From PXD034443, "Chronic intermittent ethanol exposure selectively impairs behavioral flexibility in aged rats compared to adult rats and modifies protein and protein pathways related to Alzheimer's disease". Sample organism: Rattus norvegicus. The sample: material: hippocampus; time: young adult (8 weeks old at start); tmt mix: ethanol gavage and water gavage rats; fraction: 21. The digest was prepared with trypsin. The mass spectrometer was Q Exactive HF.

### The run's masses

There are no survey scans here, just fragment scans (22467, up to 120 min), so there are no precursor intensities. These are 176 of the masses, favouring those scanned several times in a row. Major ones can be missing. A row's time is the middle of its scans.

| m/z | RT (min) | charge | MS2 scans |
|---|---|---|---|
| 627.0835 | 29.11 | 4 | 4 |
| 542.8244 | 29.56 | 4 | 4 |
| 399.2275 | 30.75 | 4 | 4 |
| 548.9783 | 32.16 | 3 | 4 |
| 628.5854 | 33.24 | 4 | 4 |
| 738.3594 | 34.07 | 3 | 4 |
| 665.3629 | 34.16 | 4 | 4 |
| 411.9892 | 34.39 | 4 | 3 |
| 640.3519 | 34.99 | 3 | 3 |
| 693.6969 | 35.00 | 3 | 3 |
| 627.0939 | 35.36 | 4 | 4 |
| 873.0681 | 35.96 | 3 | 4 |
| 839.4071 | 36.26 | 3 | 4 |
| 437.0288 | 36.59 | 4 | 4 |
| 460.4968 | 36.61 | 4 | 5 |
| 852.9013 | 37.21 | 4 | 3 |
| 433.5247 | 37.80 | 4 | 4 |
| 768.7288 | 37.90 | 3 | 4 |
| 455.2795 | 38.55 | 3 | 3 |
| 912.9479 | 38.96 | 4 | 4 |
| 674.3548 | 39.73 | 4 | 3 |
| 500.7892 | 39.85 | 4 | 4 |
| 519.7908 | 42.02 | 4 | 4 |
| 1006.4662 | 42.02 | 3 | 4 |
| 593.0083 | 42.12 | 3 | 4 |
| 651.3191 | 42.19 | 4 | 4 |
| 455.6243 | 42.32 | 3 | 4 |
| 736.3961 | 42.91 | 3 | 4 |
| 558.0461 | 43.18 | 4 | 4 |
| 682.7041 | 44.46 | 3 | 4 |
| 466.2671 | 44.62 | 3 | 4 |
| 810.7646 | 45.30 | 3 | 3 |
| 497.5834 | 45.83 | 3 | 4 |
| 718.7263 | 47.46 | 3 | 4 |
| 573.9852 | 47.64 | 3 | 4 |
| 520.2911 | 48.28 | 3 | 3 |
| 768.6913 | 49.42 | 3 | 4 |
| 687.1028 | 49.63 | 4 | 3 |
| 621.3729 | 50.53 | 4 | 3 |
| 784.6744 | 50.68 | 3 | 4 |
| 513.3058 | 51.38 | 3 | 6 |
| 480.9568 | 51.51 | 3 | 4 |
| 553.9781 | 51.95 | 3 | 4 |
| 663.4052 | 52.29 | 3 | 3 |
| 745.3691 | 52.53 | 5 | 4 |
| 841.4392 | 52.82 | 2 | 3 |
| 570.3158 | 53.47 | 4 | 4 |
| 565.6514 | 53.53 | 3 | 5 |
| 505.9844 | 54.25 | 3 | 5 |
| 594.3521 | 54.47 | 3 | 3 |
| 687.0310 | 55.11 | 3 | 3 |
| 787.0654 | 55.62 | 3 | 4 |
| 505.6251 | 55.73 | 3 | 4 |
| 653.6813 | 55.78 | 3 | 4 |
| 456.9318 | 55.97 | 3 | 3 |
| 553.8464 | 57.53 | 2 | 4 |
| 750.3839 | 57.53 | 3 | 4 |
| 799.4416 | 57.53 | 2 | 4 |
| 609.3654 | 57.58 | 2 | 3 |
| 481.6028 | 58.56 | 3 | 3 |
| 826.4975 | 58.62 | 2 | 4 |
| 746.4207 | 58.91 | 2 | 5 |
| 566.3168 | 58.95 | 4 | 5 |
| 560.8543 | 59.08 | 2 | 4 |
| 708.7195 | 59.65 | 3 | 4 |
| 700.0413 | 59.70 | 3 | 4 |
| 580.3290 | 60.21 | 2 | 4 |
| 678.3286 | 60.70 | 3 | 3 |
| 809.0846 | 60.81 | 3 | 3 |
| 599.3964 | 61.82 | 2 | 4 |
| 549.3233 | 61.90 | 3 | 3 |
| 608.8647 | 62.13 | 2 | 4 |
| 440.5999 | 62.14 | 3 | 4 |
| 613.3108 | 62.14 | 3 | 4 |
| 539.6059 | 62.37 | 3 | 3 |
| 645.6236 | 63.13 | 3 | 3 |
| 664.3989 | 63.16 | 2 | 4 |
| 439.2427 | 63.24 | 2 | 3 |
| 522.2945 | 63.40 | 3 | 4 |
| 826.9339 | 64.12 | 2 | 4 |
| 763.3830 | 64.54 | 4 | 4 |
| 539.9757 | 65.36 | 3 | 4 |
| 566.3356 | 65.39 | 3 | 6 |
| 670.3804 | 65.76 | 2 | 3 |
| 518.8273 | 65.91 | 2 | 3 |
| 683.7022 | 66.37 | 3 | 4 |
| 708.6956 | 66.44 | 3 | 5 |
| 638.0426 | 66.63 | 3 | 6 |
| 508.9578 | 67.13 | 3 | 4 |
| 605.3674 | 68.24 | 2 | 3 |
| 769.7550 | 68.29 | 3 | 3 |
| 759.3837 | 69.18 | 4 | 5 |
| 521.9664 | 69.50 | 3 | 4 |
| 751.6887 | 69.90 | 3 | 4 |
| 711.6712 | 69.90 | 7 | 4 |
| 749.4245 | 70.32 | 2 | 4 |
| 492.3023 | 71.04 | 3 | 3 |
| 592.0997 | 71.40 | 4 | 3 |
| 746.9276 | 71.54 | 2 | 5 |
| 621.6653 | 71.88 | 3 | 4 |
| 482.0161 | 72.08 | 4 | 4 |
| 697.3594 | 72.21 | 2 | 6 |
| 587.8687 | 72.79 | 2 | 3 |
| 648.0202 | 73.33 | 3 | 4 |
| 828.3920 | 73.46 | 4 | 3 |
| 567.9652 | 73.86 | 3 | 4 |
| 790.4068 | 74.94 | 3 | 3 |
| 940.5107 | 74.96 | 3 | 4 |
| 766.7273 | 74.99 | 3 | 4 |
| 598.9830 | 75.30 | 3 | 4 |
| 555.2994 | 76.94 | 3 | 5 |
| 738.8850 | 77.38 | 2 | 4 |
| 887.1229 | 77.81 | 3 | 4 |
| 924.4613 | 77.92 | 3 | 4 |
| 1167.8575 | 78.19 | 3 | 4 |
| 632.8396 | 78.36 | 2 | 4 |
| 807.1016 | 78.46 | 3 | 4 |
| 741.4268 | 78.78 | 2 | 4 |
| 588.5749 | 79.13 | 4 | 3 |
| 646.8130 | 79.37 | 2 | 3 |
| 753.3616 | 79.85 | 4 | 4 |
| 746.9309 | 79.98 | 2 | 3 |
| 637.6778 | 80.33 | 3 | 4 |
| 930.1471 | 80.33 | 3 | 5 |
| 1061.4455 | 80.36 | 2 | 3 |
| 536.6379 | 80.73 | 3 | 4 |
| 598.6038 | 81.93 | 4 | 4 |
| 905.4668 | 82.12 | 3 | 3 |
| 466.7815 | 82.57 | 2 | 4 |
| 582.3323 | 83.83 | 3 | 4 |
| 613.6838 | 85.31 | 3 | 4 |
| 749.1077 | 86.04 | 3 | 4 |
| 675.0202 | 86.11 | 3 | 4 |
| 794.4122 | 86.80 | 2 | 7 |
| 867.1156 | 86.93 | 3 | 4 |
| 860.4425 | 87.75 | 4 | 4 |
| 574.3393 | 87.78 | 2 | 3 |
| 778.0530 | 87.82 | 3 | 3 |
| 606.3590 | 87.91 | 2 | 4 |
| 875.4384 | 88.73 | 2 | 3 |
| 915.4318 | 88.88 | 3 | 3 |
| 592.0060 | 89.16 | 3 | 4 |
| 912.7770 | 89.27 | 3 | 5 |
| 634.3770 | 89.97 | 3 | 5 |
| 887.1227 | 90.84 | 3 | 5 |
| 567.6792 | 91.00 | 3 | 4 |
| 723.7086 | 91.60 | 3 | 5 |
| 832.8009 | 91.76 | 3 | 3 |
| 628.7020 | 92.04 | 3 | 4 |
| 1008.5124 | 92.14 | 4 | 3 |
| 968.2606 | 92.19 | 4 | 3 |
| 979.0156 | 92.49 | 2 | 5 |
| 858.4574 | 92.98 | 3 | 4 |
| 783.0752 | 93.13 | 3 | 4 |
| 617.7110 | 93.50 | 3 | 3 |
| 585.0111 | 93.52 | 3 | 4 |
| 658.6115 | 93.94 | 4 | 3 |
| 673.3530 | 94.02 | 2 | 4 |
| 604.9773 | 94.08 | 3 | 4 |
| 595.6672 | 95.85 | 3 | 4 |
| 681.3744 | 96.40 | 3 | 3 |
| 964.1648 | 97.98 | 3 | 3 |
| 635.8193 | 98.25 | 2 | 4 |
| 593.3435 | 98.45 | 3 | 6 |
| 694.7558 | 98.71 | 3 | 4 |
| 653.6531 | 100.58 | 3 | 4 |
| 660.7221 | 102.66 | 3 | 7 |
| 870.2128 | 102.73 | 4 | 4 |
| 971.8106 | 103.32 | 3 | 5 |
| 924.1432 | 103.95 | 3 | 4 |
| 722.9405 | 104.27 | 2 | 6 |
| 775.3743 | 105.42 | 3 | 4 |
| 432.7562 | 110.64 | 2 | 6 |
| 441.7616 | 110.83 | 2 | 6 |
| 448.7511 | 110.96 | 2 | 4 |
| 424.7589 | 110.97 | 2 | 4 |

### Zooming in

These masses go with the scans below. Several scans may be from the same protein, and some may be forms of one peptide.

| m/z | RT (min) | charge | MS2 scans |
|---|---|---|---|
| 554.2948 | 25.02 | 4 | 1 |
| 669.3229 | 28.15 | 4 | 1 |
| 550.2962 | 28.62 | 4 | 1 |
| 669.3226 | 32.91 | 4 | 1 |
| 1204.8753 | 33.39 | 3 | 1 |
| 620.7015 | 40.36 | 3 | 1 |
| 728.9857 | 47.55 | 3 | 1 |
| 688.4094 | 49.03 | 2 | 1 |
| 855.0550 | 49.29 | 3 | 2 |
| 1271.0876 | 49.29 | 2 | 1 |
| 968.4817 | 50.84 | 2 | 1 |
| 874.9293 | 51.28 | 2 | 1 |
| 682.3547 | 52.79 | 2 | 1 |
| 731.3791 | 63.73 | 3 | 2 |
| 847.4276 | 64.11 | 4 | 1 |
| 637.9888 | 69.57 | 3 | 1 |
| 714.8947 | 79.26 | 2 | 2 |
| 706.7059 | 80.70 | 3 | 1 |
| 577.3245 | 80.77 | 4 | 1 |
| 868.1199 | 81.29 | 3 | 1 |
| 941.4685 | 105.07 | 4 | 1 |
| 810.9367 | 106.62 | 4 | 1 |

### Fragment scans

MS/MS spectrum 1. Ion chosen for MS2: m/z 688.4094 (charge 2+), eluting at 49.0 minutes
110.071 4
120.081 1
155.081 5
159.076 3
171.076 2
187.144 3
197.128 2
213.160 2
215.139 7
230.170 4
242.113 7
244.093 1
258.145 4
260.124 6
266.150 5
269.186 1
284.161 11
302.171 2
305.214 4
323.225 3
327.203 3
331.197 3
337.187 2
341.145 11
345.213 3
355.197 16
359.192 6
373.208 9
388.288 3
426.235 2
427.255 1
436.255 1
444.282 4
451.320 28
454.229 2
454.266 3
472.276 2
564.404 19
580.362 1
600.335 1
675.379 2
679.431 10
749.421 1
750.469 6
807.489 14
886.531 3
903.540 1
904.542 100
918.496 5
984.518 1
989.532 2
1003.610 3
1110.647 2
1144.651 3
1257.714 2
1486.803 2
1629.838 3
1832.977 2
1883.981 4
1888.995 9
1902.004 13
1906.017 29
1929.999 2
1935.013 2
Candidate: LTSAVPGADIK(+304.21)
Certainty: 99%
From: IQ motif and SEC7 domain-containing protein 1 (Iqsec1, A0A0G2JUG7)
What each peak is: 451.320 -> y1; 564.404 -> y2; 679.431 -> y3; 750.469 -> y4; 807.489 -> y5; 904.542 -> y6; 1003.610 -> y7; 215.139 -> b2; 302.171 -> b3; 373.208 -> b4; 472.276 -> b5; 886.531 -> y6-H2O; 1144.651 -> y9-NH3; 197.128 -> b2-H2O; 284.161 -> b3-H2O; 355.197 -> b4-H2O; 454.266 -> b5-H2O; 187.144 -> a2; 345.213 -> a4; 444.282 -> a5; 155.081 -> PG internal; 159.076 -> SA internal; 242.113 -> TSA-H2O internal; 244.093 -> GAD internal; 258.145 -> SAV internal; 260.124 -> TSA internal; 341.145 -> PGAD internal; 359.192 -> TSAV internal; 454.229 -> PGADI internal; 305.214 -> intact tag

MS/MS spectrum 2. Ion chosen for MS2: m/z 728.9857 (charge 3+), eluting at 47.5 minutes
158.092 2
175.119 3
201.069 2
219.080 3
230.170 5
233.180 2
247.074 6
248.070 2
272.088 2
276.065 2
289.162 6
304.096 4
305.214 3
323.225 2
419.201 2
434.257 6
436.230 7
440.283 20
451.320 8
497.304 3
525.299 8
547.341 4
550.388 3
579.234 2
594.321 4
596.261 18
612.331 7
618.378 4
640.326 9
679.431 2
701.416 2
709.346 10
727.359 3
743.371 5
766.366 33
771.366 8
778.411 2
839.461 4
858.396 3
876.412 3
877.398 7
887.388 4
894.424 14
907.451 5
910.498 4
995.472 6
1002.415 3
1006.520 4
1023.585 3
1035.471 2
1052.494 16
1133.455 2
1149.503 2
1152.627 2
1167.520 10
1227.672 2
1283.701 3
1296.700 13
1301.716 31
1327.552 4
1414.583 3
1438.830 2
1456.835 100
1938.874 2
Candidate: (+304.21)-MDGYSC(+57.02)DGTQGIC(+57.02)FGGR
Certainty: 99%
From: ADAM metallopeptidase domain 22 (Adam22, A0A8I5Y6E8)
What each peak is: 175.119 -> y1; 289.162 -> y3; 436.230 -> y4; 596.261 -> y5; 709.346 -> y6; 766.366 -> y7; 894.424 -> y8; 995.472 -> y9; 1052.494 -> y10; 1167.520 -> y11; 1327.552 -> y12; 1414.583 -> y13; 771.366 -> b4; 858.396 -> b5; 1133.455 -> b7; 158.092 -> y1-NH3; 419.201 -> y4-NH3; 579.234 -> y5-NH3; 877.398 -> y8-NH3; 1035.471 -> y10-NH3; 1149.503 -> y11-H2O; 743.371 -> a4; 305.214 -> intact tag

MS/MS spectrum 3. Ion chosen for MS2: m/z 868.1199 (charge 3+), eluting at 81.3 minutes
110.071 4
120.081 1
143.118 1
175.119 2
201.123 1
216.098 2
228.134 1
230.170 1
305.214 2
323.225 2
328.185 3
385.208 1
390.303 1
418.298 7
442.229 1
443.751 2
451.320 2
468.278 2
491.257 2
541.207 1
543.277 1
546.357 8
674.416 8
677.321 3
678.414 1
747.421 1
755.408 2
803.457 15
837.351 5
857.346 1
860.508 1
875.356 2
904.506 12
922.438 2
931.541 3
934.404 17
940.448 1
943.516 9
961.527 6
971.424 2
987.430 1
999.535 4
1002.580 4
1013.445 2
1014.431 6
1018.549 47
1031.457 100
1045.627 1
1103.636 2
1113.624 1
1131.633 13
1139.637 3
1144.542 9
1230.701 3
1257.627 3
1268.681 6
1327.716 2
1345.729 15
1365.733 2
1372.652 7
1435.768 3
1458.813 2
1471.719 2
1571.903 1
Candidate: (+304.21)-IQQETGGLVDILPPC(+57.02)GETSQR
Certainty: 99%
From: Rho guanine nucleotide exchange factor 11 (Arhgef11, F1LQS9)
What each peak is: 175.119 -> y1; 491.257 -> y4; 677.321 -> y6; 837.351 -> y7; 934.404 -> y8; 1031.457 -> y9; 1144.542 -> y10; 1257.627 -> y11; 1372.652 -> y12; 1471.719 -> y13; 418.298 -> b1; 546.357 -> b2; 674.416 -> b3; 803.457 -> b4; 904.506 -> b5; 961.527 -> b6; 1018.549 -> b7; 1131.633 -> b8; 1230.701 -> b9; 1345.729 -> b10; 1458.813 -> b11; 1571.903 -> b12; 1013.445 -> y9-H2O; 1014.431 -> y9-NH3; 943.516 -> b6-H2O; 1113.624 -> b8-H2O; 1327.716 -> b10-H2O; 390.303 -> a1; 1103.636 -> a8; 216.098 -> SQ internal; 228.134 -> GGL internal; 328.185 -> LVD internal; 385.208 -> GLVD internal; 541.207 -> PPC(+57.02)GE internal; 305.214 -> intact tag

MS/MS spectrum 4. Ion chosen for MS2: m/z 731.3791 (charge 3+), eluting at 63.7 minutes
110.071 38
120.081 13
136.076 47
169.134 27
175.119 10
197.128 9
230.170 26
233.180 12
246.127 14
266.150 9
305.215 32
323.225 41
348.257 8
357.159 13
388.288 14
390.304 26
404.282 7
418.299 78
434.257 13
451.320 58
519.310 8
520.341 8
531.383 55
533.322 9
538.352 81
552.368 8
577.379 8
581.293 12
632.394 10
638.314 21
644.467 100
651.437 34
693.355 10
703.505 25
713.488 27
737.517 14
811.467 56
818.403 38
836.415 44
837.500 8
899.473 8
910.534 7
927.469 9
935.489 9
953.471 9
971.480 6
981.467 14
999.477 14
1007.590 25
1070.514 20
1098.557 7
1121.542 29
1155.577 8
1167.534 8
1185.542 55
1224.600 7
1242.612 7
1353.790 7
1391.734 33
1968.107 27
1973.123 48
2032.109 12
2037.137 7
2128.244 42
Candidate: (+304.21)-EM(+15.99)GPTYADPVC(+57.02)LSK(+304.21)
Certainty: 99%
From: Ceruloplasmin (Cp, P13635)
What each peak is: 451.320 -> y1; 538.352 -> y2; 651.437 -> y3; 811.467 -> y4; 910.534 -> y5; 1007.590 -> y6; 434.257 -> b1; 581.293 -> b2; 638.314 -> b3; 836.415 -> b5; 999.477 -> b6; 1070.514 -> b7; 1185.542 -> b8; 520.341 -> y2-H2O; 818.403 -> b5-H2O; 981.467 -> b6-H2O; 1121.542 -> b8-CH4SO; 1167.534 -> b8-H2O; 971.480 -> a6; 357.159 -> PVC(+57.02) internal; 136.076 -> imm Y; 305.215 -> intact tag

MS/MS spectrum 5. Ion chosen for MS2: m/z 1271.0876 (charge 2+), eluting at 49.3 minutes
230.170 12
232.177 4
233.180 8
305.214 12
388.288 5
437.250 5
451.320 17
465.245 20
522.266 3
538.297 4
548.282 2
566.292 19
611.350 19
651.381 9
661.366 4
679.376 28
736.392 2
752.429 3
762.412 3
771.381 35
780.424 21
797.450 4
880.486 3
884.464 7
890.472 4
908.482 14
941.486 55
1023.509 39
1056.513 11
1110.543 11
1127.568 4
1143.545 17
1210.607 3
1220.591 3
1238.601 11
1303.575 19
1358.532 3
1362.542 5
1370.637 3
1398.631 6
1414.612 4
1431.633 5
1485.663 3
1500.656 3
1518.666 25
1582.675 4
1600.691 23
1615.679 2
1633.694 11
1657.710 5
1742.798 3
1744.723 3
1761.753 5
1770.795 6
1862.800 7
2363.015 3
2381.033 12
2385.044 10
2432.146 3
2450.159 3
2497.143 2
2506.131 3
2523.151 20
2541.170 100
Candidate: (+304.21)-C(+57.02)TLTQDSQC(+57.02)SDGLC(+57.02)C(+57.02)K(+304.21)
Certainty: 99%
From: ADAM metallopeptidase domain 22 (Adam22, A0A8I5Y6E8)
What each peak is: 451.320 -> y1; 611.350 -> y2; 771.381 -> y3; 884.464 -> y4; 941.486 -> y5; 1056.513 -> y6; 1143.545 -> y7; 1303.575 -> y8; 1431.633 -> y9; 1518.666 -> y10; 1633.694 -> y11; 1761.753 -> y12; 1862.800 -> y13; 465.245 -> b1; 566.292 -> b2; 679.376 -> b3; 780.424 -> b4; 908.482 -> b5; 1023.509 -> b6; 1110.543 -> b7; 1238.601 -> b8; 1398.631 -> b9; 1485.663 -> b10; 1600.691 -> b11; 1657.710 -> b12; 1770.795 -> b13; 1414.612 -> y9-NH3; 1500.656 -> y10-H2O; 1615.679 -> y11-H2O; 1744.723 -> y12-NH3; 548.282 -> b2-H2O; 661.366 -> b3-H2O; 762.412 -> b4-H2O; 890.472 -> b5-H2O; 1220.591 -> b8-H2O; 1582.675 -> b11-H2O; 437.250 -> a1; 538.297 -> a2; 651.381 -> a3; 752.429 -> a4; 880.486 -> a5; 1210.607 -> a8; 1370.637 -> a9; 1742.798 -> a13; 2541.170 -> parent; 305.214 -> intact tag

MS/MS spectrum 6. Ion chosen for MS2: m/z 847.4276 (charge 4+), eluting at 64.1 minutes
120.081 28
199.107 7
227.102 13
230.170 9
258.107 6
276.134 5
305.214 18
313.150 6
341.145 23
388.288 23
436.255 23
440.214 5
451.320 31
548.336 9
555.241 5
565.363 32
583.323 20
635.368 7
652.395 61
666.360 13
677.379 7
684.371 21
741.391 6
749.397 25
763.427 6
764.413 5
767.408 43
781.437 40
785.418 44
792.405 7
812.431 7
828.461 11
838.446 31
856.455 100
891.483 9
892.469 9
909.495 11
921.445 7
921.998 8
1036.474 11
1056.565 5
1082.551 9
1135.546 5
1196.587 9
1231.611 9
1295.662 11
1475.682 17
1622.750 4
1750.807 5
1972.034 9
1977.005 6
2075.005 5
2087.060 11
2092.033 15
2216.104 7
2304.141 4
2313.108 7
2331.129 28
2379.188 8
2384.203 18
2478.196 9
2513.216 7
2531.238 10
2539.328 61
Candidate: (+304.21)-MFTTAPENVDK(+304.21)EDEDFQESNK(+304.21)
Certainty: 99%
From: Ceruloplasmin (Cp, P13635)
What each peak is: 451.320 -> y1; 565.363 -> y2; 652.395 -> y3; 781.437 -> y4; 909.495 -> y5; 1056.565 -> y6; 1977.005 -> y11; 2092.033 -> y12; 2531.238 -> y16; 436.255 -> b1; 583.323 -> b2; 684.371 -> b3; 785.418 -> b4; 856.455 -> b5; 1082.551 -> b7; 1196.587 -> b8; 1295.662 -> b9; 921.998 -> b11 2+; 1972.034 -> b12; 2087.060 -> b13; 2216.104 -> b14; 2331.129 -> b15; 2478.196 -> b16; 548.336 -> y2-NH3; 635.368 -> y3-NH3; 763.427 -> y4-H2O; 764.413 -> y4-NH3; 891.483 -> y5-H2O; 892.469 -> y5-NH3; 2075.005 -> y12-NH3; 2513.216 -> y16-H2O; 666.360 -> b3-H2O; 767.408 -> b4-H2O; 838.446 -> b5-H2O; 2313.108 -> b15-H2O; 828.461 -> a5; 199.107 -> PE-CO internal; 227.102 -> PE internal; 258.107 -> QE internal; 276.134 -> FQ internal; 341.145 -> PEN internal; 440.214 -> PENV internal; 555.241 -> PENVD internal; 677.379 -> DK(+304.21)E internal; 792.405 -> DK(+304.21)ED internal; 120.081 -> imm F; 305.214 -> intact tag

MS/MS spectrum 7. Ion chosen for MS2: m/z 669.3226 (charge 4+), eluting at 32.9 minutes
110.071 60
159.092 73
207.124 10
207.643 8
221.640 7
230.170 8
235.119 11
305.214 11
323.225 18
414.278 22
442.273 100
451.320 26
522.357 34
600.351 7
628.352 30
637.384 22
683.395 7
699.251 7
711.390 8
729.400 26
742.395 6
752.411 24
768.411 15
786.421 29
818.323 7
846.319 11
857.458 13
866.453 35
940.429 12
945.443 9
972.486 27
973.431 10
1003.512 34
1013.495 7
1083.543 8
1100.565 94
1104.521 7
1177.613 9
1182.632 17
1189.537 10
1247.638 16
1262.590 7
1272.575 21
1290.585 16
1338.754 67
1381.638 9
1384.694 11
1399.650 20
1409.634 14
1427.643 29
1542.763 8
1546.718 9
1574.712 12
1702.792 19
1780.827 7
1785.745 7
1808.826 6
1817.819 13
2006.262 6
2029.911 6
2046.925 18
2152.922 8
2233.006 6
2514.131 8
Candidate: (+304.21)-HWTGADC(+57.02)GTHFPHNDDAK(+304.21)
Certainty: 99%
From: ADAM metallopeptidase domain 22 (Adam22, A0A8I5Y6E8)
What each peak is: 451.320 -> y1; 522.357 -> y2; 637.384 -> y3; 752.411 -> y4; 866.453 -> y5; 1003.512 -> y6; 1100.565 -> y7; 1247.638 -> y8; 1384.694 -> y9; 1542.763 -> y11; 1702.792 -> y12; 1817.819 -> y13; 2046.925 -> y16; 2233.006 -> y17; 442.273 -> b1; 221.640 -> b1 2+; 628.352 -> b2; 729.400 -> b3; 786.421 -> b4; 857.458 -> b5; 972.486 -> b6; 1189.537 -> b8; 1290.585 -> b9; 1427.643 -> b10; 1574.712 -> b11; 1808.826 -> b13; 2152.922 -> b16; 1083.543 -> y7-NH3; 2029.911 -> y16-NH3; 711.390 -> b3-H2O; 768.411 -> b4-H2O; 1272.575 -> b9-H2O; 1409.634 -> b10-H2O; 414.278 -> a1; 1262.590 -> a9; 1399.650 -> a10; 1546.718 -> a11; 1780.827 -> a13; 207.124 -> PH-CO internal; 235.119 -> PH internal; 110.071 -> imm H; 159.092 -> imm W; 305.214 -> intact tag

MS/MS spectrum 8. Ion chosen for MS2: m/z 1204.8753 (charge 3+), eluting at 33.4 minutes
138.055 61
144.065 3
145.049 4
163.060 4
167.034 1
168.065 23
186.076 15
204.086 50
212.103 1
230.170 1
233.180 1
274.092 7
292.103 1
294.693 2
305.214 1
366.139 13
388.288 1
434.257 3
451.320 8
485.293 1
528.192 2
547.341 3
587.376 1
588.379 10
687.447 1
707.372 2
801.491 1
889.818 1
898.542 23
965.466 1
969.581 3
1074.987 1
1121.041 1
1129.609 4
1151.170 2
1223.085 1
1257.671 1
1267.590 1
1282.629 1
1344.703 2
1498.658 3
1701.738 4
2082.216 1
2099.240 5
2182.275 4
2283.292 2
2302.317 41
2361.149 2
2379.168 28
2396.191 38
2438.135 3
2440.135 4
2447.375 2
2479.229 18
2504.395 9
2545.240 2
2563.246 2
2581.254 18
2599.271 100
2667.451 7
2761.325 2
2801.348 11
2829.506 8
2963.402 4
Candidate: (+304.21)-EIC(+57.02)SGNSSQC(+57.02)APNVHK(+304.21) with an N-glycan of about 1216 Da, composition not settled
Certainty: 90%
From: ADAM metallopeptidase domain 22 (Adam22, A0A8I5Y6E8)
What each peak is: 451.320 -> y1; 588.379 -> y2; 294.693 -> y2 2+; 687.447 -> y3; 801.491 -> y4; 898.542 -> y5; 969.581 -> y6; 485.293 -> y6 2+; 1129.609 -> y7; 1257.671 -> y8; 1344.703 -> y9; 434.257 -> b1; 547.341 -> b2; 707.372 -> b3; 965.466 -> b6; 1267.590 -> b9; 1498.658 -> b11; 138.055 -> HexNAc fragment oxonium; 144.065 -> HexNAc fragment oxonium; 168.065 -> HexNAc-2H2O oxonium; 186.076 -> HexNAc-H2O oxonium; 204.086 -> HexNAc oxonium; 366.139 -> HexHexNAc oxonium; 528.192 -> Hex2HexNAc oxonium; 2396.191 -> Y0; 2599.271 -> Y1; 212.103 -> PN internal; 305.214 -> intact tag

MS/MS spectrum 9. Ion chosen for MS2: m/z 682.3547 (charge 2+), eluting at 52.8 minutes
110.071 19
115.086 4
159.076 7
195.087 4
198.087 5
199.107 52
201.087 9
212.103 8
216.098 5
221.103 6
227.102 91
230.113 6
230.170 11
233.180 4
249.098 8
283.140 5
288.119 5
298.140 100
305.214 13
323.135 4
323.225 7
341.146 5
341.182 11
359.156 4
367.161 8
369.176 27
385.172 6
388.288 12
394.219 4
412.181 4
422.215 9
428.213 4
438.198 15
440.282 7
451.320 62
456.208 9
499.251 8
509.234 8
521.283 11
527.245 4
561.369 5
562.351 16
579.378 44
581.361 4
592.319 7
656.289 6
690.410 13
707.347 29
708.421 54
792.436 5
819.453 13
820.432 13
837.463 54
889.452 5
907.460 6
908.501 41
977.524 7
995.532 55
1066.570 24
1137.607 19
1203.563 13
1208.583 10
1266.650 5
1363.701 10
Candidate: not identified

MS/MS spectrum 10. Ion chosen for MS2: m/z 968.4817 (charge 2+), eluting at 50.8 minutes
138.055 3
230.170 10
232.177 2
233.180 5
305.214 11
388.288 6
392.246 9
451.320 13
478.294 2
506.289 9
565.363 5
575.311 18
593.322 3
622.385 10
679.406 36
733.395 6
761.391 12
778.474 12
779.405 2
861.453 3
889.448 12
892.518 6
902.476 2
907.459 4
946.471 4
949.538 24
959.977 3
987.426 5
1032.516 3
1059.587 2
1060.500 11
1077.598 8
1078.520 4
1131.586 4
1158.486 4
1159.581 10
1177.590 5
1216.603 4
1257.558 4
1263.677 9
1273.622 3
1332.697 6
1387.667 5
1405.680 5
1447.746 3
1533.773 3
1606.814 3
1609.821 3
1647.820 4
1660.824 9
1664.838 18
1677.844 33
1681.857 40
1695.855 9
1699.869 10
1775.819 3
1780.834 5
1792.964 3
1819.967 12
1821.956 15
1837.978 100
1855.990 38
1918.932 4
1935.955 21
Candidate: (+304.21)-SNS(+79.97)WQGNVGGNK(+304.21)
Certainty: 99%
From: ADAM metallopeptidase domain 22 (Adam22, A0A8I5Y6E8)
What each peak is: 451.320 -> y1; 565.363 -> y2; 622.385 -> y3; 679.406 -> y4; 778.474 -> y5; 892.518 -> y6; 949.538 -> y7; 1077.598 -> y8; 1263.677 -> y9; 392.246 -> b1; 506.289 -> b2; 987.426 -> b5; 1158.486 -> b7; 1257.558 -> b8; 1332.697 -> y10-H3PO4; 575.311 -> b3-H3PO4; 761.391 -> b4-H3PO4; 889.448 -> b5-H3PO4; 946.471 -> b6-H3PO4; 1159.581 -> b8-H3PO4; 1216.603 -> b9-H3PO4; 1273.622 -> b10-H3PO4; 1387.667 -> b11-H3PO4; 478.294 -> a2; 959.977 -> parent-NH3 2+; 1935.955 -> parent; 305.214 -> intact tag

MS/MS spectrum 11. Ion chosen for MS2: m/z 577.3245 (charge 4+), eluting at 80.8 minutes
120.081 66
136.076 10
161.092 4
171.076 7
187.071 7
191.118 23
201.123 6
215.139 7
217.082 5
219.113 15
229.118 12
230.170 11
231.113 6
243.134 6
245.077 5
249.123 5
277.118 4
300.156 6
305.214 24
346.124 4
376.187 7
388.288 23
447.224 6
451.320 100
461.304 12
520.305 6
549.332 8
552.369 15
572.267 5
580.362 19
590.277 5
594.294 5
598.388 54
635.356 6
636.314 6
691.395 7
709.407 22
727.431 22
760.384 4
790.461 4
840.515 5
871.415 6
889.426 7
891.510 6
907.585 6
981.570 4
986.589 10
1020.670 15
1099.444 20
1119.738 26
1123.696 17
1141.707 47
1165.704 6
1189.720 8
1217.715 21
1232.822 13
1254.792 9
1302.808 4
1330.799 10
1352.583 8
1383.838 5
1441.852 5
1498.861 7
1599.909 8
Candidate: AFVEFLTDEIK(+304.21)EEK(+304.21)
Certainty: 99%
From: Complement component 1 Q subcomponent-binding protein, mitochondrial (C1qbp, O35796)
What each peak is: 451.320 -> y1; 580.362 -> y2; 709.407 -> y3; 1141.707 -> y4; 1254.792 -> y5; 1383.838 -> y6; 1498.861 -> y7; 1599.909 -> y8; 219.113 -> b2; 447.224 -> b4; 594.294 -> b5; 691.395 -> y3-H2O; 1123.696 -> y4-H2O; 191.118 -> a2; 201.123 -> VE-CO internal; 215.139 -> LT internal; 217.082 -> TD internal; 229.118 -> VE internal; 243.134 -> EI internal; 245.077 -> DE internal; 249.123 -> EF-CO internal; 277.118 -> EF internal; 346.124 -> TDE internal; 376.187 -> FVE internal; 790.461 -> DEIK(+304.21) internal; 120.081 -> imm F; 305.214 -> intact tag

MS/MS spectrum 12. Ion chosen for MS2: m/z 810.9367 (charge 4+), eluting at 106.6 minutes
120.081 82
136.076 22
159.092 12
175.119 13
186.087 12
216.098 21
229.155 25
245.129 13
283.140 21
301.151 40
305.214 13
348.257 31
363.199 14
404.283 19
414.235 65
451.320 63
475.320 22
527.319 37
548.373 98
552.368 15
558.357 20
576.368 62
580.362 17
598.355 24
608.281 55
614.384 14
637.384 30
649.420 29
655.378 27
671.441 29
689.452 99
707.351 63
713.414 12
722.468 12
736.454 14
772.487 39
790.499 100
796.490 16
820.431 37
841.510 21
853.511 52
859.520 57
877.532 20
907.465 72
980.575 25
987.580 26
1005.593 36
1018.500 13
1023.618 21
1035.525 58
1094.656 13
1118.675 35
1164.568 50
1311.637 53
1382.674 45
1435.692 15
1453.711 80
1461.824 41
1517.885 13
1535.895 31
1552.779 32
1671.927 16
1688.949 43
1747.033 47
Candidate: (+304.21)-VATLTSQLSANANLVAAFEQSLVNMTSR
Certainty: 99%
From: Neuron navigator 1 (Nav1, D4A5I4)
What each peak is: 175.119 -> y1; 363.199 -> y3; 608.281 -> y5; 707.351 -> y6; 820.431 -> y7; 907.465 -> y8; 1035.525 -> y9; 1164.568 -> y10; 1311.637 -> y11; 1382.674 -> y12; 1453.711 -> y13; 1552.779 -> y14; 404.283 -> b1; 475.320 -> b2; 576.368 -> b3; 689.452 -> b4; 790.499 -> b5; 877.532 -> b6; 1005.593 -> b7; 1118.675 -> b8; 1461.824 -> b12; 1688.949 -> b14; 1435.692 -> y13-H2O; 558.357 -> b3-H2O; 671.441 -> b4-H2O; 772.487 -> b5-H2O; 859.520 -> b6-H2O; 987.580 -> b7-H2O; 1671.927 -> b14-NH3; 548.373 -> a3; 186.087 -> AN internal; 216.098 -> SQ internal; 414.235 -> SLVN internal; 120.081 -> imm F; 305.214 -> intact tag

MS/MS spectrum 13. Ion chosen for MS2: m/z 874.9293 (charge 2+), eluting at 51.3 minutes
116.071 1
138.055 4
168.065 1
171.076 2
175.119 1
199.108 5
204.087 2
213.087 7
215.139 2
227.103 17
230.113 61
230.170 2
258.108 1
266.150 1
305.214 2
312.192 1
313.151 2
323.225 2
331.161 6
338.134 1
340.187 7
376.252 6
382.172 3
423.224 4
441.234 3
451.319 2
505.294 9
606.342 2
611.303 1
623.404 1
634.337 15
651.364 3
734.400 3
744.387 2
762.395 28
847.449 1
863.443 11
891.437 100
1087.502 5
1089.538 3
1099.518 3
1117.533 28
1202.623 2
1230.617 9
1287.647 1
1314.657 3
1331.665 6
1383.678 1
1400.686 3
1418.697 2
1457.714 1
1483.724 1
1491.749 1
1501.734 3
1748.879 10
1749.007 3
Candidate: (+304.21)-AEEQEPELTSTPN
Certainty: 99%
From: Complement component 1 Q subcomponent-binding protein, mitochondrial (C1qbp, O35796)
What each peak is: 230.113 -> y2; 331.161 -> y3; 376.252 -> b1; 505.294 -> b2; 634.337 -> b3; 762.395 -> b4; 891.437 -> b5; 1117.533 -> b7; 1230.617 -> b8; 1331.665 -> b9; 1418.697 -> b10; 213.087 -> y2-NH3; 313.151 -> y3-H2O; 744.387 -> b4-H2O; 1099.518 -> b7-H2O; 1400.686 -> b10-H2O; 1501.734 -> b11-H2O; 606.342 -> a3; 734.400 -> a4; 863.443 -> a5; 1089.538 -> a7; 1202.623 -> a8; 199.108 -> TP internal; 215.139 -> LT internal; 227.103 -> EP internal; 258.108 -> EQ internal; 340.187 -> PEL internal; 441.234 -> PELT internal; 305.214 -> intact tag

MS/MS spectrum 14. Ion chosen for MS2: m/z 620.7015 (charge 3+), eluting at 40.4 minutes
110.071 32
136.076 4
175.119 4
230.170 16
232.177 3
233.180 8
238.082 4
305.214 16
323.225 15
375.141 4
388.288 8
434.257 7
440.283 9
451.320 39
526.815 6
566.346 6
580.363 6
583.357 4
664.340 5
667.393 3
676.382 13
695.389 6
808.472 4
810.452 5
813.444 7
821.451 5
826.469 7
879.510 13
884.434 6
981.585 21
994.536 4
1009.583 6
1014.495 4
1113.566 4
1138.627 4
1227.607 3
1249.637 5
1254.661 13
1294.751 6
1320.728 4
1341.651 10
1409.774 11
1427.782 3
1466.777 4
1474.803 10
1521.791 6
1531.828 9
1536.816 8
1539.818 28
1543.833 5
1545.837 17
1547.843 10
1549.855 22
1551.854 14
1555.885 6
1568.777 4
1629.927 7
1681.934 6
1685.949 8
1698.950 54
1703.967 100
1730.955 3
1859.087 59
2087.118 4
Candidate: (+304.21)-EK(+304.21)DALEDK(+304.21)
Certainty: 99%
From: Rho guanine nucleotide exchange factor 11 (Arhgef11, F1LQS9)
What each peak is: 451.320 -> y1; 566.346 -> y2; 695.389 -> y3; 808.472 -> y4; 879.510 -> y5; 994.536 -> y6; 434.257 -> b1; 981.585 -> b3; 526.815 -> b4 2+; 583.357 -> b5 2+; 1294.751 -> b6; 1409.774 -> b7; 305.214 -> intact tag

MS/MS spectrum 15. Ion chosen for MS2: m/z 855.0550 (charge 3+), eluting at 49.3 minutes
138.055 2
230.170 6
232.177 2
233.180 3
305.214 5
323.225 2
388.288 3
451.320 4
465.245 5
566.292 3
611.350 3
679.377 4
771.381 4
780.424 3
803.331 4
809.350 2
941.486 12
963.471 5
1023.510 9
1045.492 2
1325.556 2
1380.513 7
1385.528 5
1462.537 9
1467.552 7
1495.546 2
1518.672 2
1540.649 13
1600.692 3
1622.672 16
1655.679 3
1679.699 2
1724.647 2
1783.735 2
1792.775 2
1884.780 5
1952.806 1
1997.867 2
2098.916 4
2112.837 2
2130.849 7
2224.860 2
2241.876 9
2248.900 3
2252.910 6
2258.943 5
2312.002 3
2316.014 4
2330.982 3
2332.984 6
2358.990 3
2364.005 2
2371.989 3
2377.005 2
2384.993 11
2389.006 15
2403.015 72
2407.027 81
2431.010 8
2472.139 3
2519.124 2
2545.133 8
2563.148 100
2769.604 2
Compared with scan 5, the neutral mass is about 21.98 Da heavier. The peaks in common include that scan's b2, b3, b4, b6, y1, y2, y3 and y5. Moved by the same mass: scan 5's b11 to 1622.672, b12 to 1679.699, b13 to 1792.775, y8 to 1325.556, y10 to 1540.649.
Candidate: (+304.21)-C(+57.02)TLTQDSQC(+57.02)SDGLC(+57.02)C(+57.02)K(+304.21) and a sodium ion in place of a proton (+21.982 Da), position not fixed by the fragments
Certainty: 90%
From: ADAM metallopeptidase domain 22 (Adam22, A0A8I5Y6E8)
What each peak is: 451.320 -> y1; 611.350 -> y2; 771.381 -> y3; 941.486 -> y5; 1325.556 -> y8; 1540.649 -> y10; 1655.679 -> y11; 1783.735 -> y12; 1884.780 -> y13; 1997.867 -> y14; 2098.916 -> y15; 465.245 -> b1; 566.292 -> b2; 679.377 -> b3; 780.424 -> b4; 1023.510 -> b6; 1622.672 -> b11; 1679.699 -> b12; 1792.775 -> b13; 1952.806 -> b14; 2112.837 -> b15; 2563.148 -> parent; 305.214 -> intact tag

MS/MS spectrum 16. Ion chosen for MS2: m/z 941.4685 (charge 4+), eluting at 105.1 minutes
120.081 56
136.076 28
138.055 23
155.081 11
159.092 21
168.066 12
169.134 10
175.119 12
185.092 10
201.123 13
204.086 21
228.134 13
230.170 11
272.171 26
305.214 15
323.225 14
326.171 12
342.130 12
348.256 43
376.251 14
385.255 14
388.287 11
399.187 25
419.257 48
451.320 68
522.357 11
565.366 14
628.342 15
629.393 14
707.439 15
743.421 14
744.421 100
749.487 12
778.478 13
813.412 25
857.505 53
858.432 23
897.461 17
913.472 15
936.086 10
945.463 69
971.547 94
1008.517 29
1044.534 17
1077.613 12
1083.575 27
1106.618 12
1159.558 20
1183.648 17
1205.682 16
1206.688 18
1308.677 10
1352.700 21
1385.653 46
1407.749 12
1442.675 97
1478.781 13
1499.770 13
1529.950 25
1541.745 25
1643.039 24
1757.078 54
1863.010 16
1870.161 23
Candidate: (+304.21)-NPLDINPSVDFLFDC(+57.02)GLVGPEDVSTEQDLPR
Certainty: 99%
From: Zinc finger MYM-type containing 3 (Zmym3, A0A8I6A895)
What each peak is: 175.119 -> y1; 272.171 -> y2; 385.255 -> y3; 628.342 -> y5; 858.432 -> y7; 945.463 -> y8; 1044.534 -> y9; 1159.558 -> y10; 1385.653 -> y12; 1442.675 -> y13; 1541.745 -> y14; 419.257 -> b1; 629.393 -> b3; 744.421 -> b4; 857.505 -> b5; 971.547 -> b6; 1352.700 -> b10-NH3; 1499.770 -> b11-NH3; 155.081 -> GP internal; 185.092 -> PS internal; 228.134 -> IN internal; 326.171 -> PLD internal; 342.130 -> PED internal; 399.187 -> PSVD internal; 120.081 -> imm F; 305.214 -> intact tag

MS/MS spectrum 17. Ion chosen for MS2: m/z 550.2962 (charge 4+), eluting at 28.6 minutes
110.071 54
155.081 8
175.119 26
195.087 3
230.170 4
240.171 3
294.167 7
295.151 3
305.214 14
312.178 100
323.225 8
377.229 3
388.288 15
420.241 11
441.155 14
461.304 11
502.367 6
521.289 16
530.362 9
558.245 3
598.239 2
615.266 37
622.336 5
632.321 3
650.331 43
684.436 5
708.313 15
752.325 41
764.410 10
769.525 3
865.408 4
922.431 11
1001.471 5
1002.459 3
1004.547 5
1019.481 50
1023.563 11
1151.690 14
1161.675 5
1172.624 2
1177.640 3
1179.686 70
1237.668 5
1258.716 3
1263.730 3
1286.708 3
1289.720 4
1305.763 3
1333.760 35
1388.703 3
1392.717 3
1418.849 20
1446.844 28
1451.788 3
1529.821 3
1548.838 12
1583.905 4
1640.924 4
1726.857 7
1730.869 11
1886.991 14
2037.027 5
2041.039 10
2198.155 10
Candidate: (+304.21)-DTEPK(+304.21)PGLHGMDHR
Certainty: 99%
From: IQ motif and SEC7 domain-containing protein 1 (Iqsec1, A0A0G2JUG7)
What each peak is: 175.119 -> y1; 312.178 -> y2; 558.245 -> y4; 615.266 -> y5; 752.325 -> y6; 865.408 -> y7; 922.431 -> y8; 1019.481 -> y9; 1451.788 -> y10; 1548.838 -> y11; 420.241 -> b1; 521.289 -> b2; 650.331 -> b3; 1179.686 -> b5; 1333.760 -> b7; 1446.844 -> b8; 1583.905 -> b9; 1640.924 -> b10; 1886.991 -> b12; 294.167 -> y2-H2O; 295.151 -> y2-NH3; 598.239 -> y5-NH3; 1001.471 -> y9-H2O; 1002.459 -> y9-NH3; 632.321 -> b3-H2O; 1161.675 -> b5-H2O; 622.336 -> a3; 1151.690 -> a5; 1305.763 -> a7; 1418.849 -> a8; 2198.155 -> parent; 155.081 -> PG internal; 195.087 -> HG internal; 441.155 -> HGMD internal; 502.367 -> PK(+304.21)-CO internal; 530.362 -> PK(+304.21) internal; 684.436 -> PK(+304.21)PG internal; 110.071 -> imm H; 305.214 -> intact tag

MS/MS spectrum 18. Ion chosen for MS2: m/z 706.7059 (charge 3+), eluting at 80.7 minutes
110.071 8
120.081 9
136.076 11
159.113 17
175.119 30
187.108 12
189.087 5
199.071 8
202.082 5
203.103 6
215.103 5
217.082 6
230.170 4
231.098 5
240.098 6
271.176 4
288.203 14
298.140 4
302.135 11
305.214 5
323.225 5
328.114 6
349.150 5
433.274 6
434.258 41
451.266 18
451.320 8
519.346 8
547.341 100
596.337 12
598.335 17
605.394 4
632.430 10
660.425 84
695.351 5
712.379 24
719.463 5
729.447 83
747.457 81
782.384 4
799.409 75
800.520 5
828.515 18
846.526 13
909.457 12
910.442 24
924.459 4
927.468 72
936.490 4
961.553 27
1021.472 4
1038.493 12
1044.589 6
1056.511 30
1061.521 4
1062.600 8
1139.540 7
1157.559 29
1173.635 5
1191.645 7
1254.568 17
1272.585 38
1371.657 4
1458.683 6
Candidate: (+304.21)-ELISVDTEQSNFYLR
Certainty: 99%
From: Ceruloplasmin (Cp, P13635)
What each peak is: 175.119 -> y1; 288.203 -> y2; 451.266 -> y3; 598.335 -> y4; 712.379 -> y5; 799.409 -> y6; 927.468 -> y7; 1056.511 -> y8; 1157.559 -> y9; 1272.585 -> y10; 1371.657 -> y11; 1458.683 -> y12; 434.258 -> b1; 547.341 -> b2; 660.425 -> b3; 747.457 -> b4; 846.526 -> b5; 961.553 -> b6; 1062.600 -> b7; 1191.645 -> b8; 271.176 -> y2-NH3; 695.351 -> y5-NH3; 782.384 -> y6-NH3; 909.457 -> y7-H2O; 910.442 -> y7-NH3; 1038.493 -> y8-H2O; 1139.540 -> y9-H2O; 1254.568 -> y10-H2O; 729.447 -> b4-H2O; 828.515 -> b5-H2O; 1044.589 -> b7-H2O; 1173.635 -> b8-H2O; 519.346 -> a2; 632.430 -> a3; 719.463 -> a4; 159.113 -> SV-CO internal; 187.108 -> SV internal; 189.087 -> DT-CO internal; 199.071 -> DT-H2O internal; 202.082 -> SN internal; 203.103 -> TE-CO internal; 215.103 -> VD internal; 217.082 -> DT internal; 231.098 -> TE internal; 302.135 -> SVD internal; 349.150 -> SNF internal; 120.081 -> imm F; 136.076 -> imm Y; 305.214 -> intact tag

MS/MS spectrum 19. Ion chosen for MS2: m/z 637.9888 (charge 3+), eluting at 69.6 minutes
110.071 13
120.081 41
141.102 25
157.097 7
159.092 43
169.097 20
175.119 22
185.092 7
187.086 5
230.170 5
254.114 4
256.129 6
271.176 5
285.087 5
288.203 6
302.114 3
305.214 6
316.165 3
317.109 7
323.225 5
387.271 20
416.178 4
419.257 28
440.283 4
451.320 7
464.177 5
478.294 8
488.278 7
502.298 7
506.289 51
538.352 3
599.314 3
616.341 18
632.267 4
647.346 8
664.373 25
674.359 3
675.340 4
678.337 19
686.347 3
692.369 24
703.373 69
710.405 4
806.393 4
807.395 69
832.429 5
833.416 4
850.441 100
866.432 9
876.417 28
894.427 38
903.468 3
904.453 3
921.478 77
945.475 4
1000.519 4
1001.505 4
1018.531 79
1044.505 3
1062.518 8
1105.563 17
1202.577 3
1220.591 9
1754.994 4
Candidate: (+304.21)-NSWDSPAFSNDVIR
Certainty: 99%
From: IQ motif and SEC7 domain-containing protein 1 (Iqsec1, A0A0G2JUG7)
What each peak is: 175.119 -> y1; 288.203 -> y2; 387.271 -> y3; 502.298 -> y4; 616.341 -> y5; 703.373 -> y6; 850.441 -> y7; 921.478 -> y8; 1018.531 -> y9; 1105.563 -> y10; 1220.591 -> y11; 419.257 -> b1; 506.289 -> b2; 692.369 -> b3; 807.395 -> b4; 894.427 -> b5; 1062.518 -> b7; 271.176 -> y2-NH3; 599.314 -> y5-NH3; 686.347 -> y6-NH3; 832.429 -> y7-H2O; 833.416 -> y7-NH3; 903.468 -> y8-H2O; 904.453 -> y8-NH3; 1000.519 -> y9-H2O; 1001.505 -> y9-NH3; 1202.577 -> y11-H2O; 488.278 -> b2-H2O; 674.359 -> b3-H2O; 675.340 -> b3-NH3; 876.417 -> b5-H2O; 1044.505 -> b7-H2O; 478.294 -> a2; 664.373 -> a3; 866.432 -> a5; 141.102 -> PA-CO internal; 157.097 -> SP-CO internal; 169.097 -> PA internal; 185.092 -> SP internal; 256.129 -> SPA internal; 302.114 -> WD internal; 316.165 -> PAF internal; 317.109 -> SND internal; 416.178 -> SNDV internal; 464.177 -> FSND internal; 632.267 -> PAFSND internal; 120.081 -> imm F; 159.092 -> imm W; 305.214 -> intact tag

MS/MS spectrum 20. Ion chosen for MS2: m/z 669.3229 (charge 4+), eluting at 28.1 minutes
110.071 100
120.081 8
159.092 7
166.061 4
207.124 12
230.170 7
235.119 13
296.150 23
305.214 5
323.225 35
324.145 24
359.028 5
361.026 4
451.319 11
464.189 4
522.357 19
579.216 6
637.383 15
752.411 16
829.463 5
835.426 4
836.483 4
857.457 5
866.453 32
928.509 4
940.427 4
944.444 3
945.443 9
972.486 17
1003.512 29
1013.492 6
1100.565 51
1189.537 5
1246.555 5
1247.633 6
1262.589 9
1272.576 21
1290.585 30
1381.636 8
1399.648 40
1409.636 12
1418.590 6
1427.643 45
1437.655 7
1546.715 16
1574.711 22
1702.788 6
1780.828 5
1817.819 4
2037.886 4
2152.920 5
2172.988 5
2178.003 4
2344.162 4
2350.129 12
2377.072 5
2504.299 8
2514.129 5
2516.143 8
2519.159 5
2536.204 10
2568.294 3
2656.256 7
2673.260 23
The same precursor as scan 7, but 5 min earlier. The peaks in common include that scan's y3, y4, y5, y6, y7, y8, y12 and y13.
Candidate: (+304.21)-HWTGADC(+57.02)GTHFPHNDDAK(+304.21)
Certainty: 99%
From: ADAM metallopeptidase domain 22 (Adam22, A0A8I5Y6E8)
What each peak is: 451.319 -> y1; 522.357 -> y2; 637.383 -> y3; 752.411 -> y4; 866.453 -> y5; 1003.512 -> y6; 1100.565 -> y7; 1247.633 -> y8; 1702.788 -> y12; 1817.819 -> y13; 857.457 -> b5; 972.486 -> b6; 1189.537 -> b8; 1290.585 -> b9; 1427.643 -> b10; 1574.711 -> b11; 2037.886 -> b15; 2152.920 -> b16; 1272.576 -> b9-H2O; 1409.636 -> b10-H2O; 829.463 -> a5; 1262.589 -> a9; 1399.648 -> a10; 1546.715 -> a11; 207.124 -> PH-CO internal; 235.119 -> PH internal; 464.189 -> PHND internal; 579.216 -> PHNDD internal; 110.071 -> imm H; 120.081 -> imm F; 159.092 -> imm W; 305.214 -> intact tag

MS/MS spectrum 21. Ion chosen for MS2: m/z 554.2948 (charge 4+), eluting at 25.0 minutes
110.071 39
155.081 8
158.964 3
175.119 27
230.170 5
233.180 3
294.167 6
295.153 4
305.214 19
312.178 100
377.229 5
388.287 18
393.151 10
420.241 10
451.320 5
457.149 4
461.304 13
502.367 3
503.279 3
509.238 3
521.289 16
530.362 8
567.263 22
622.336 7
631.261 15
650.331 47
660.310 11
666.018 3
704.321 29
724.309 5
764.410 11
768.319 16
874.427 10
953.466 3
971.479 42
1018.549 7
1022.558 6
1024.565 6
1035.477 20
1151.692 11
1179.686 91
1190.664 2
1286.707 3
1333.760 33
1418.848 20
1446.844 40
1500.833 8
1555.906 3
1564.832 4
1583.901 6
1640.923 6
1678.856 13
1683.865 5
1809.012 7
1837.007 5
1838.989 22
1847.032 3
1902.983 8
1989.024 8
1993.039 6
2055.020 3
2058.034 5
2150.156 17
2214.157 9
Against scan 17, the neutral mass is about 15.99 Da heavier. Recurring here: that scan's b3, b5, b7, b8, b9, b10, y1 and y2. Moved by the same mass: that scan's b12 to 1902.983, y5 to 631.261, y6 to 768.319, y9 to 1035.477, y11 to 1564.832.
Candidate: (+304.21)-DTEPK(+304.21)PGLHGM(+15.99)DHR
Certainty: 99%
From: IQ motif and SEC7 domain-containing protein 1 (Iqsec1, A0A0G2JUG7)
What each peak is: 175.119 -> y1; 312.178 -> y2; 631.261 -> y5; 768.319 -> y6; 1035.477 -> y9; 1564.832 -> y11; 420.241 -> b1; 521.289 -> b2; 650.331 -> b3; 1179.686 -> b5; 1333.760 -> b7; 1446.844 -> b8; 1583.901 -> b9; 1640.923 -> b10; 1902.983 -> b12; 294.167 -> y2-H2O; 295.153 -> y2-NH3; 567.263 -> y5-CH4SO; 704.321 -> y6-CH4SO; 874.427 -> y8-CH4SO; 971.479 -> y9-CH4SO; 509.238 -> y9-H2O 2+; 1500.833 -> y11-CH4SO; 503.279 -> b2-H2O; 1838.989 -> b12-CH4SO; 622.336 -> a3; 1151.692 -> a5; 1418.848 -> a8; 1555.906 -> a9; 2214.157 -> parent; 155.081 -> PG internal; 457.149 -> HGM(+15.99)D internal; 502.367 -> PK(+304.21)-CO internal; 530.362 -> PK(+304.21) internal; 110.071 -> imm H; 305.214 -> intact tag

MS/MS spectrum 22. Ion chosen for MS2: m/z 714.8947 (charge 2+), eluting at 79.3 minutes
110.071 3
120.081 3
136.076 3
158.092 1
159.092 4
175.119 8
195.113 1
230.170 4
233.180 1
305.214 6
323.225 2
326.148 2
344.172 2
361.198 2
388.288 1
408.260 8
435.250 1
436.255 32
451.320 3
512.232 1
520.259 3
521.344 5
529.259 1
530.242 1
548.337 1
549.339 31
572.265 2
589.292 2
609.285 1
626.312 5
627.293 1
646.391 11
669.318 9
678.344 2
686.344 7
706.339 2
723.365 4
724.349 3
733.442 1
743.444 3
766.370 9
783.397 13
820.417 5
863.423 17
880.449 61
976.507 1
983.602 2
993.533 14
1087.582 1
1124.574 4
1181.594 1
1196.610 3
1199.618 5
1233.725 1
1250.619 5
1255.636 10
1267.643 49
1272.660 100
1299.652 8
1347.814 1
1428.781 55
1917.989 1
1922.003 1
Candidate: (+304.21)-MLPPPPMWR
Certainty: 99%
From: RNA-binding protein with serine-rich domain 1 (Rnps1, Q6AYK1)
What each peak is: 175.119 -> y1; 361.198 -> y2; 589.292 -> y4; 686.344 -> y5; 783.397 -> y6; 880.449 -> y7; 993.533 -> y8; 436.255 -> b1; 549.339 -> b2; 646.391 -> b3; 743.444 -> b4; 158.092 -> y1-NH3; 344.172 -> y2-NH3; 572.265 -> y4-NH3; 669.318 -> y5-NH3; 766.370 -> y6-NH3; 863.423 -> y7-NH3; 976.507 -> y8-NH3; 408.260 -> a1; 521.344 -> a2; 1428.781 -> parent; 195.113 -> PP internal; 512.232 -> PPMW internal; 520.259 -> PPPPM internal; 609.285 -> PPPMW internal; 706.339 -> PPPPMW internal; 159.092 -> imm W; 305.214 -> intact tag

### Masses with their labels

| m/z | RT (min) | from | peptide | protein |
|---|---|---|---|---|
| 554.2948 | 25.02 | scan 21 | (+304.21)-DTEPK(+304.21)PGLHGM(+15.99)DHR | Iqsec1 |
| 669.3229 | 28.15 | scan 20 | (+304.21)-HWTGADC(+57.02)GTHFPHNDDAK(+304.21) | Adam22 |
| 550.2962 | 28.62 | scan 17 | (+304.21)-DTEPK(+304.21)PGLHGMDHR | Iqsec1 |
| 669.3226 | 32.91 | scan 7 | (+304.21)-HWTGADC(+57.02)GTHFPHNDDAK(+304.21) | Adam22 |
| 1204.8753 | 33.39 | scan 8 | (+304.21)-EIC(+57.02)SGNSSQC(+57.02)APNVHK(+304.21) plus an N-glycan near 1216 Da; its composition is open | Adam22 |
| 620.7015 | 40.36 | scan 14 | (+304.21)-EK(+304.21)DALEDK(+304.21) | Arhgef11 |
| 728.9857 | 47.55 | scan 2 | (+304.21)-MDGYSC(+57.02)DGTQGIC(+57.02)FGGR | Adam22 |
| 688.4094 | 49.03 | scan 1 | LTSAVPGADIK(+304.21) | Iqsec1 |
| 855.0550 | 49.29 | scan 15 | (+304.21)-C(+57.02)TLTQDSQC(+57.02)SDGLC(+57.02)C(+57.02)K(+304.21) + a sodium ion in place of a proton (+21.982 Da) (site open) | Adam22 |
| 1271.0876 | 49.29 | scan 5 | (+304.21)-C(+57.02)TLTQDSQC(+57.02)SDGLC(+57.02)C(+57.02)K(+304.21) | Adam22 |
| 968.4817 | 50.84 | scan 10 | (+304.21)-SNS(+79.97)WQGNVGGNK(+304.21) | Adam22 |
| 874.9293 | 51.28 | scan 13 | (+304.21)-AEEQEPELTSTPN | C1qbp |
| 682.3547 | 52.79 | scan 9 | no label | - |
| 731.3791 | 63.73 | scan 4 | (+304.21)-EM(+15.99)GPTYADPVC(+57.02)LSK(+304.21) | Cp |
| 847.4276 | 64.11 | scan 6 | (+304.21)-MFTTAPENVDK(+304.21)EDEDFQESNK(+304.21) | Cp |
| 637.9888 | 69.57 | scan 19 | (+304.21)-NSWDSPAFSNDVIR | Iqsec1 |
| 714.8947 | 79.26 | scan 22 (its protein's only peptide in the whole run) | (+304.21)-MLPPPPMWR | Rnps1 (rests on one peptide) |
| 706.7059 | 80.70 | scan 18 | (+304.21)-ELISVDTEQSNFYLR | Cp |
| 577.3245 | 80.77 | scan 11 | AFVEFLTDEIK(+304.21)EEK(+304.21) | C1qbp |
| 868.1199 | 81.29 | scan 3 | (+304.21)-IQQETGGLVDILPPC(+57.02)GETSQR | Arhgef11 |
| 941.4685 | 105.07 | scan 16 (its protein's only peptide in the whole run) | (+304.21)-NPLDINPSVDFLFDC(+57.02)GLVGPEDVSTEQDLPR | Zmym3 (rests on one peptide) |
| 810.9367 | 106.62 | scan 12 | (+304.21)-VATLTSQLSANANLVAAFEQSLVNMTSR | Nav1 |

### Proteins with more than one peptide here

- Scans 1, 17, 19 and 21: 3 peptides of IQ motif and SEC7 domain-containing protein 1 (Iqsec1, A0A0G2JUG7). These scans cover residues 277-290, 510-523 and 826-836 of its 962 residues.
- Scans 2, 5, 7, 8, 10, 15 and 20: 5 peptides of ADAM metallopeptidase domain 22 (Adam22, A0A8I5Y6E8). These scans cover residues 474-489, 511-543, 702-719 and 858-869 of its 967 residues.
- Scans 3 and 14: 2 peptides of Rho guanine nucleotide exchange factor 11 (Arhgef11, F1LQS9). These scans cover residues 258-278 and 596-603 of its 1574 residues.
- Scans 4, 6 and 18: 3 peptides of Ceruloplasmin (Cp, P13635). These scans cover residues 43-57, 518-531 and 593-613 of its 1059 residues.
- Scans 11 and 13: 2 peptides of Complement component 1 Q subcomponent-binding protein, mitochondrial (C1qbp, O35796). These scans cover residues 79-92 and 153-165 of its 279 residues.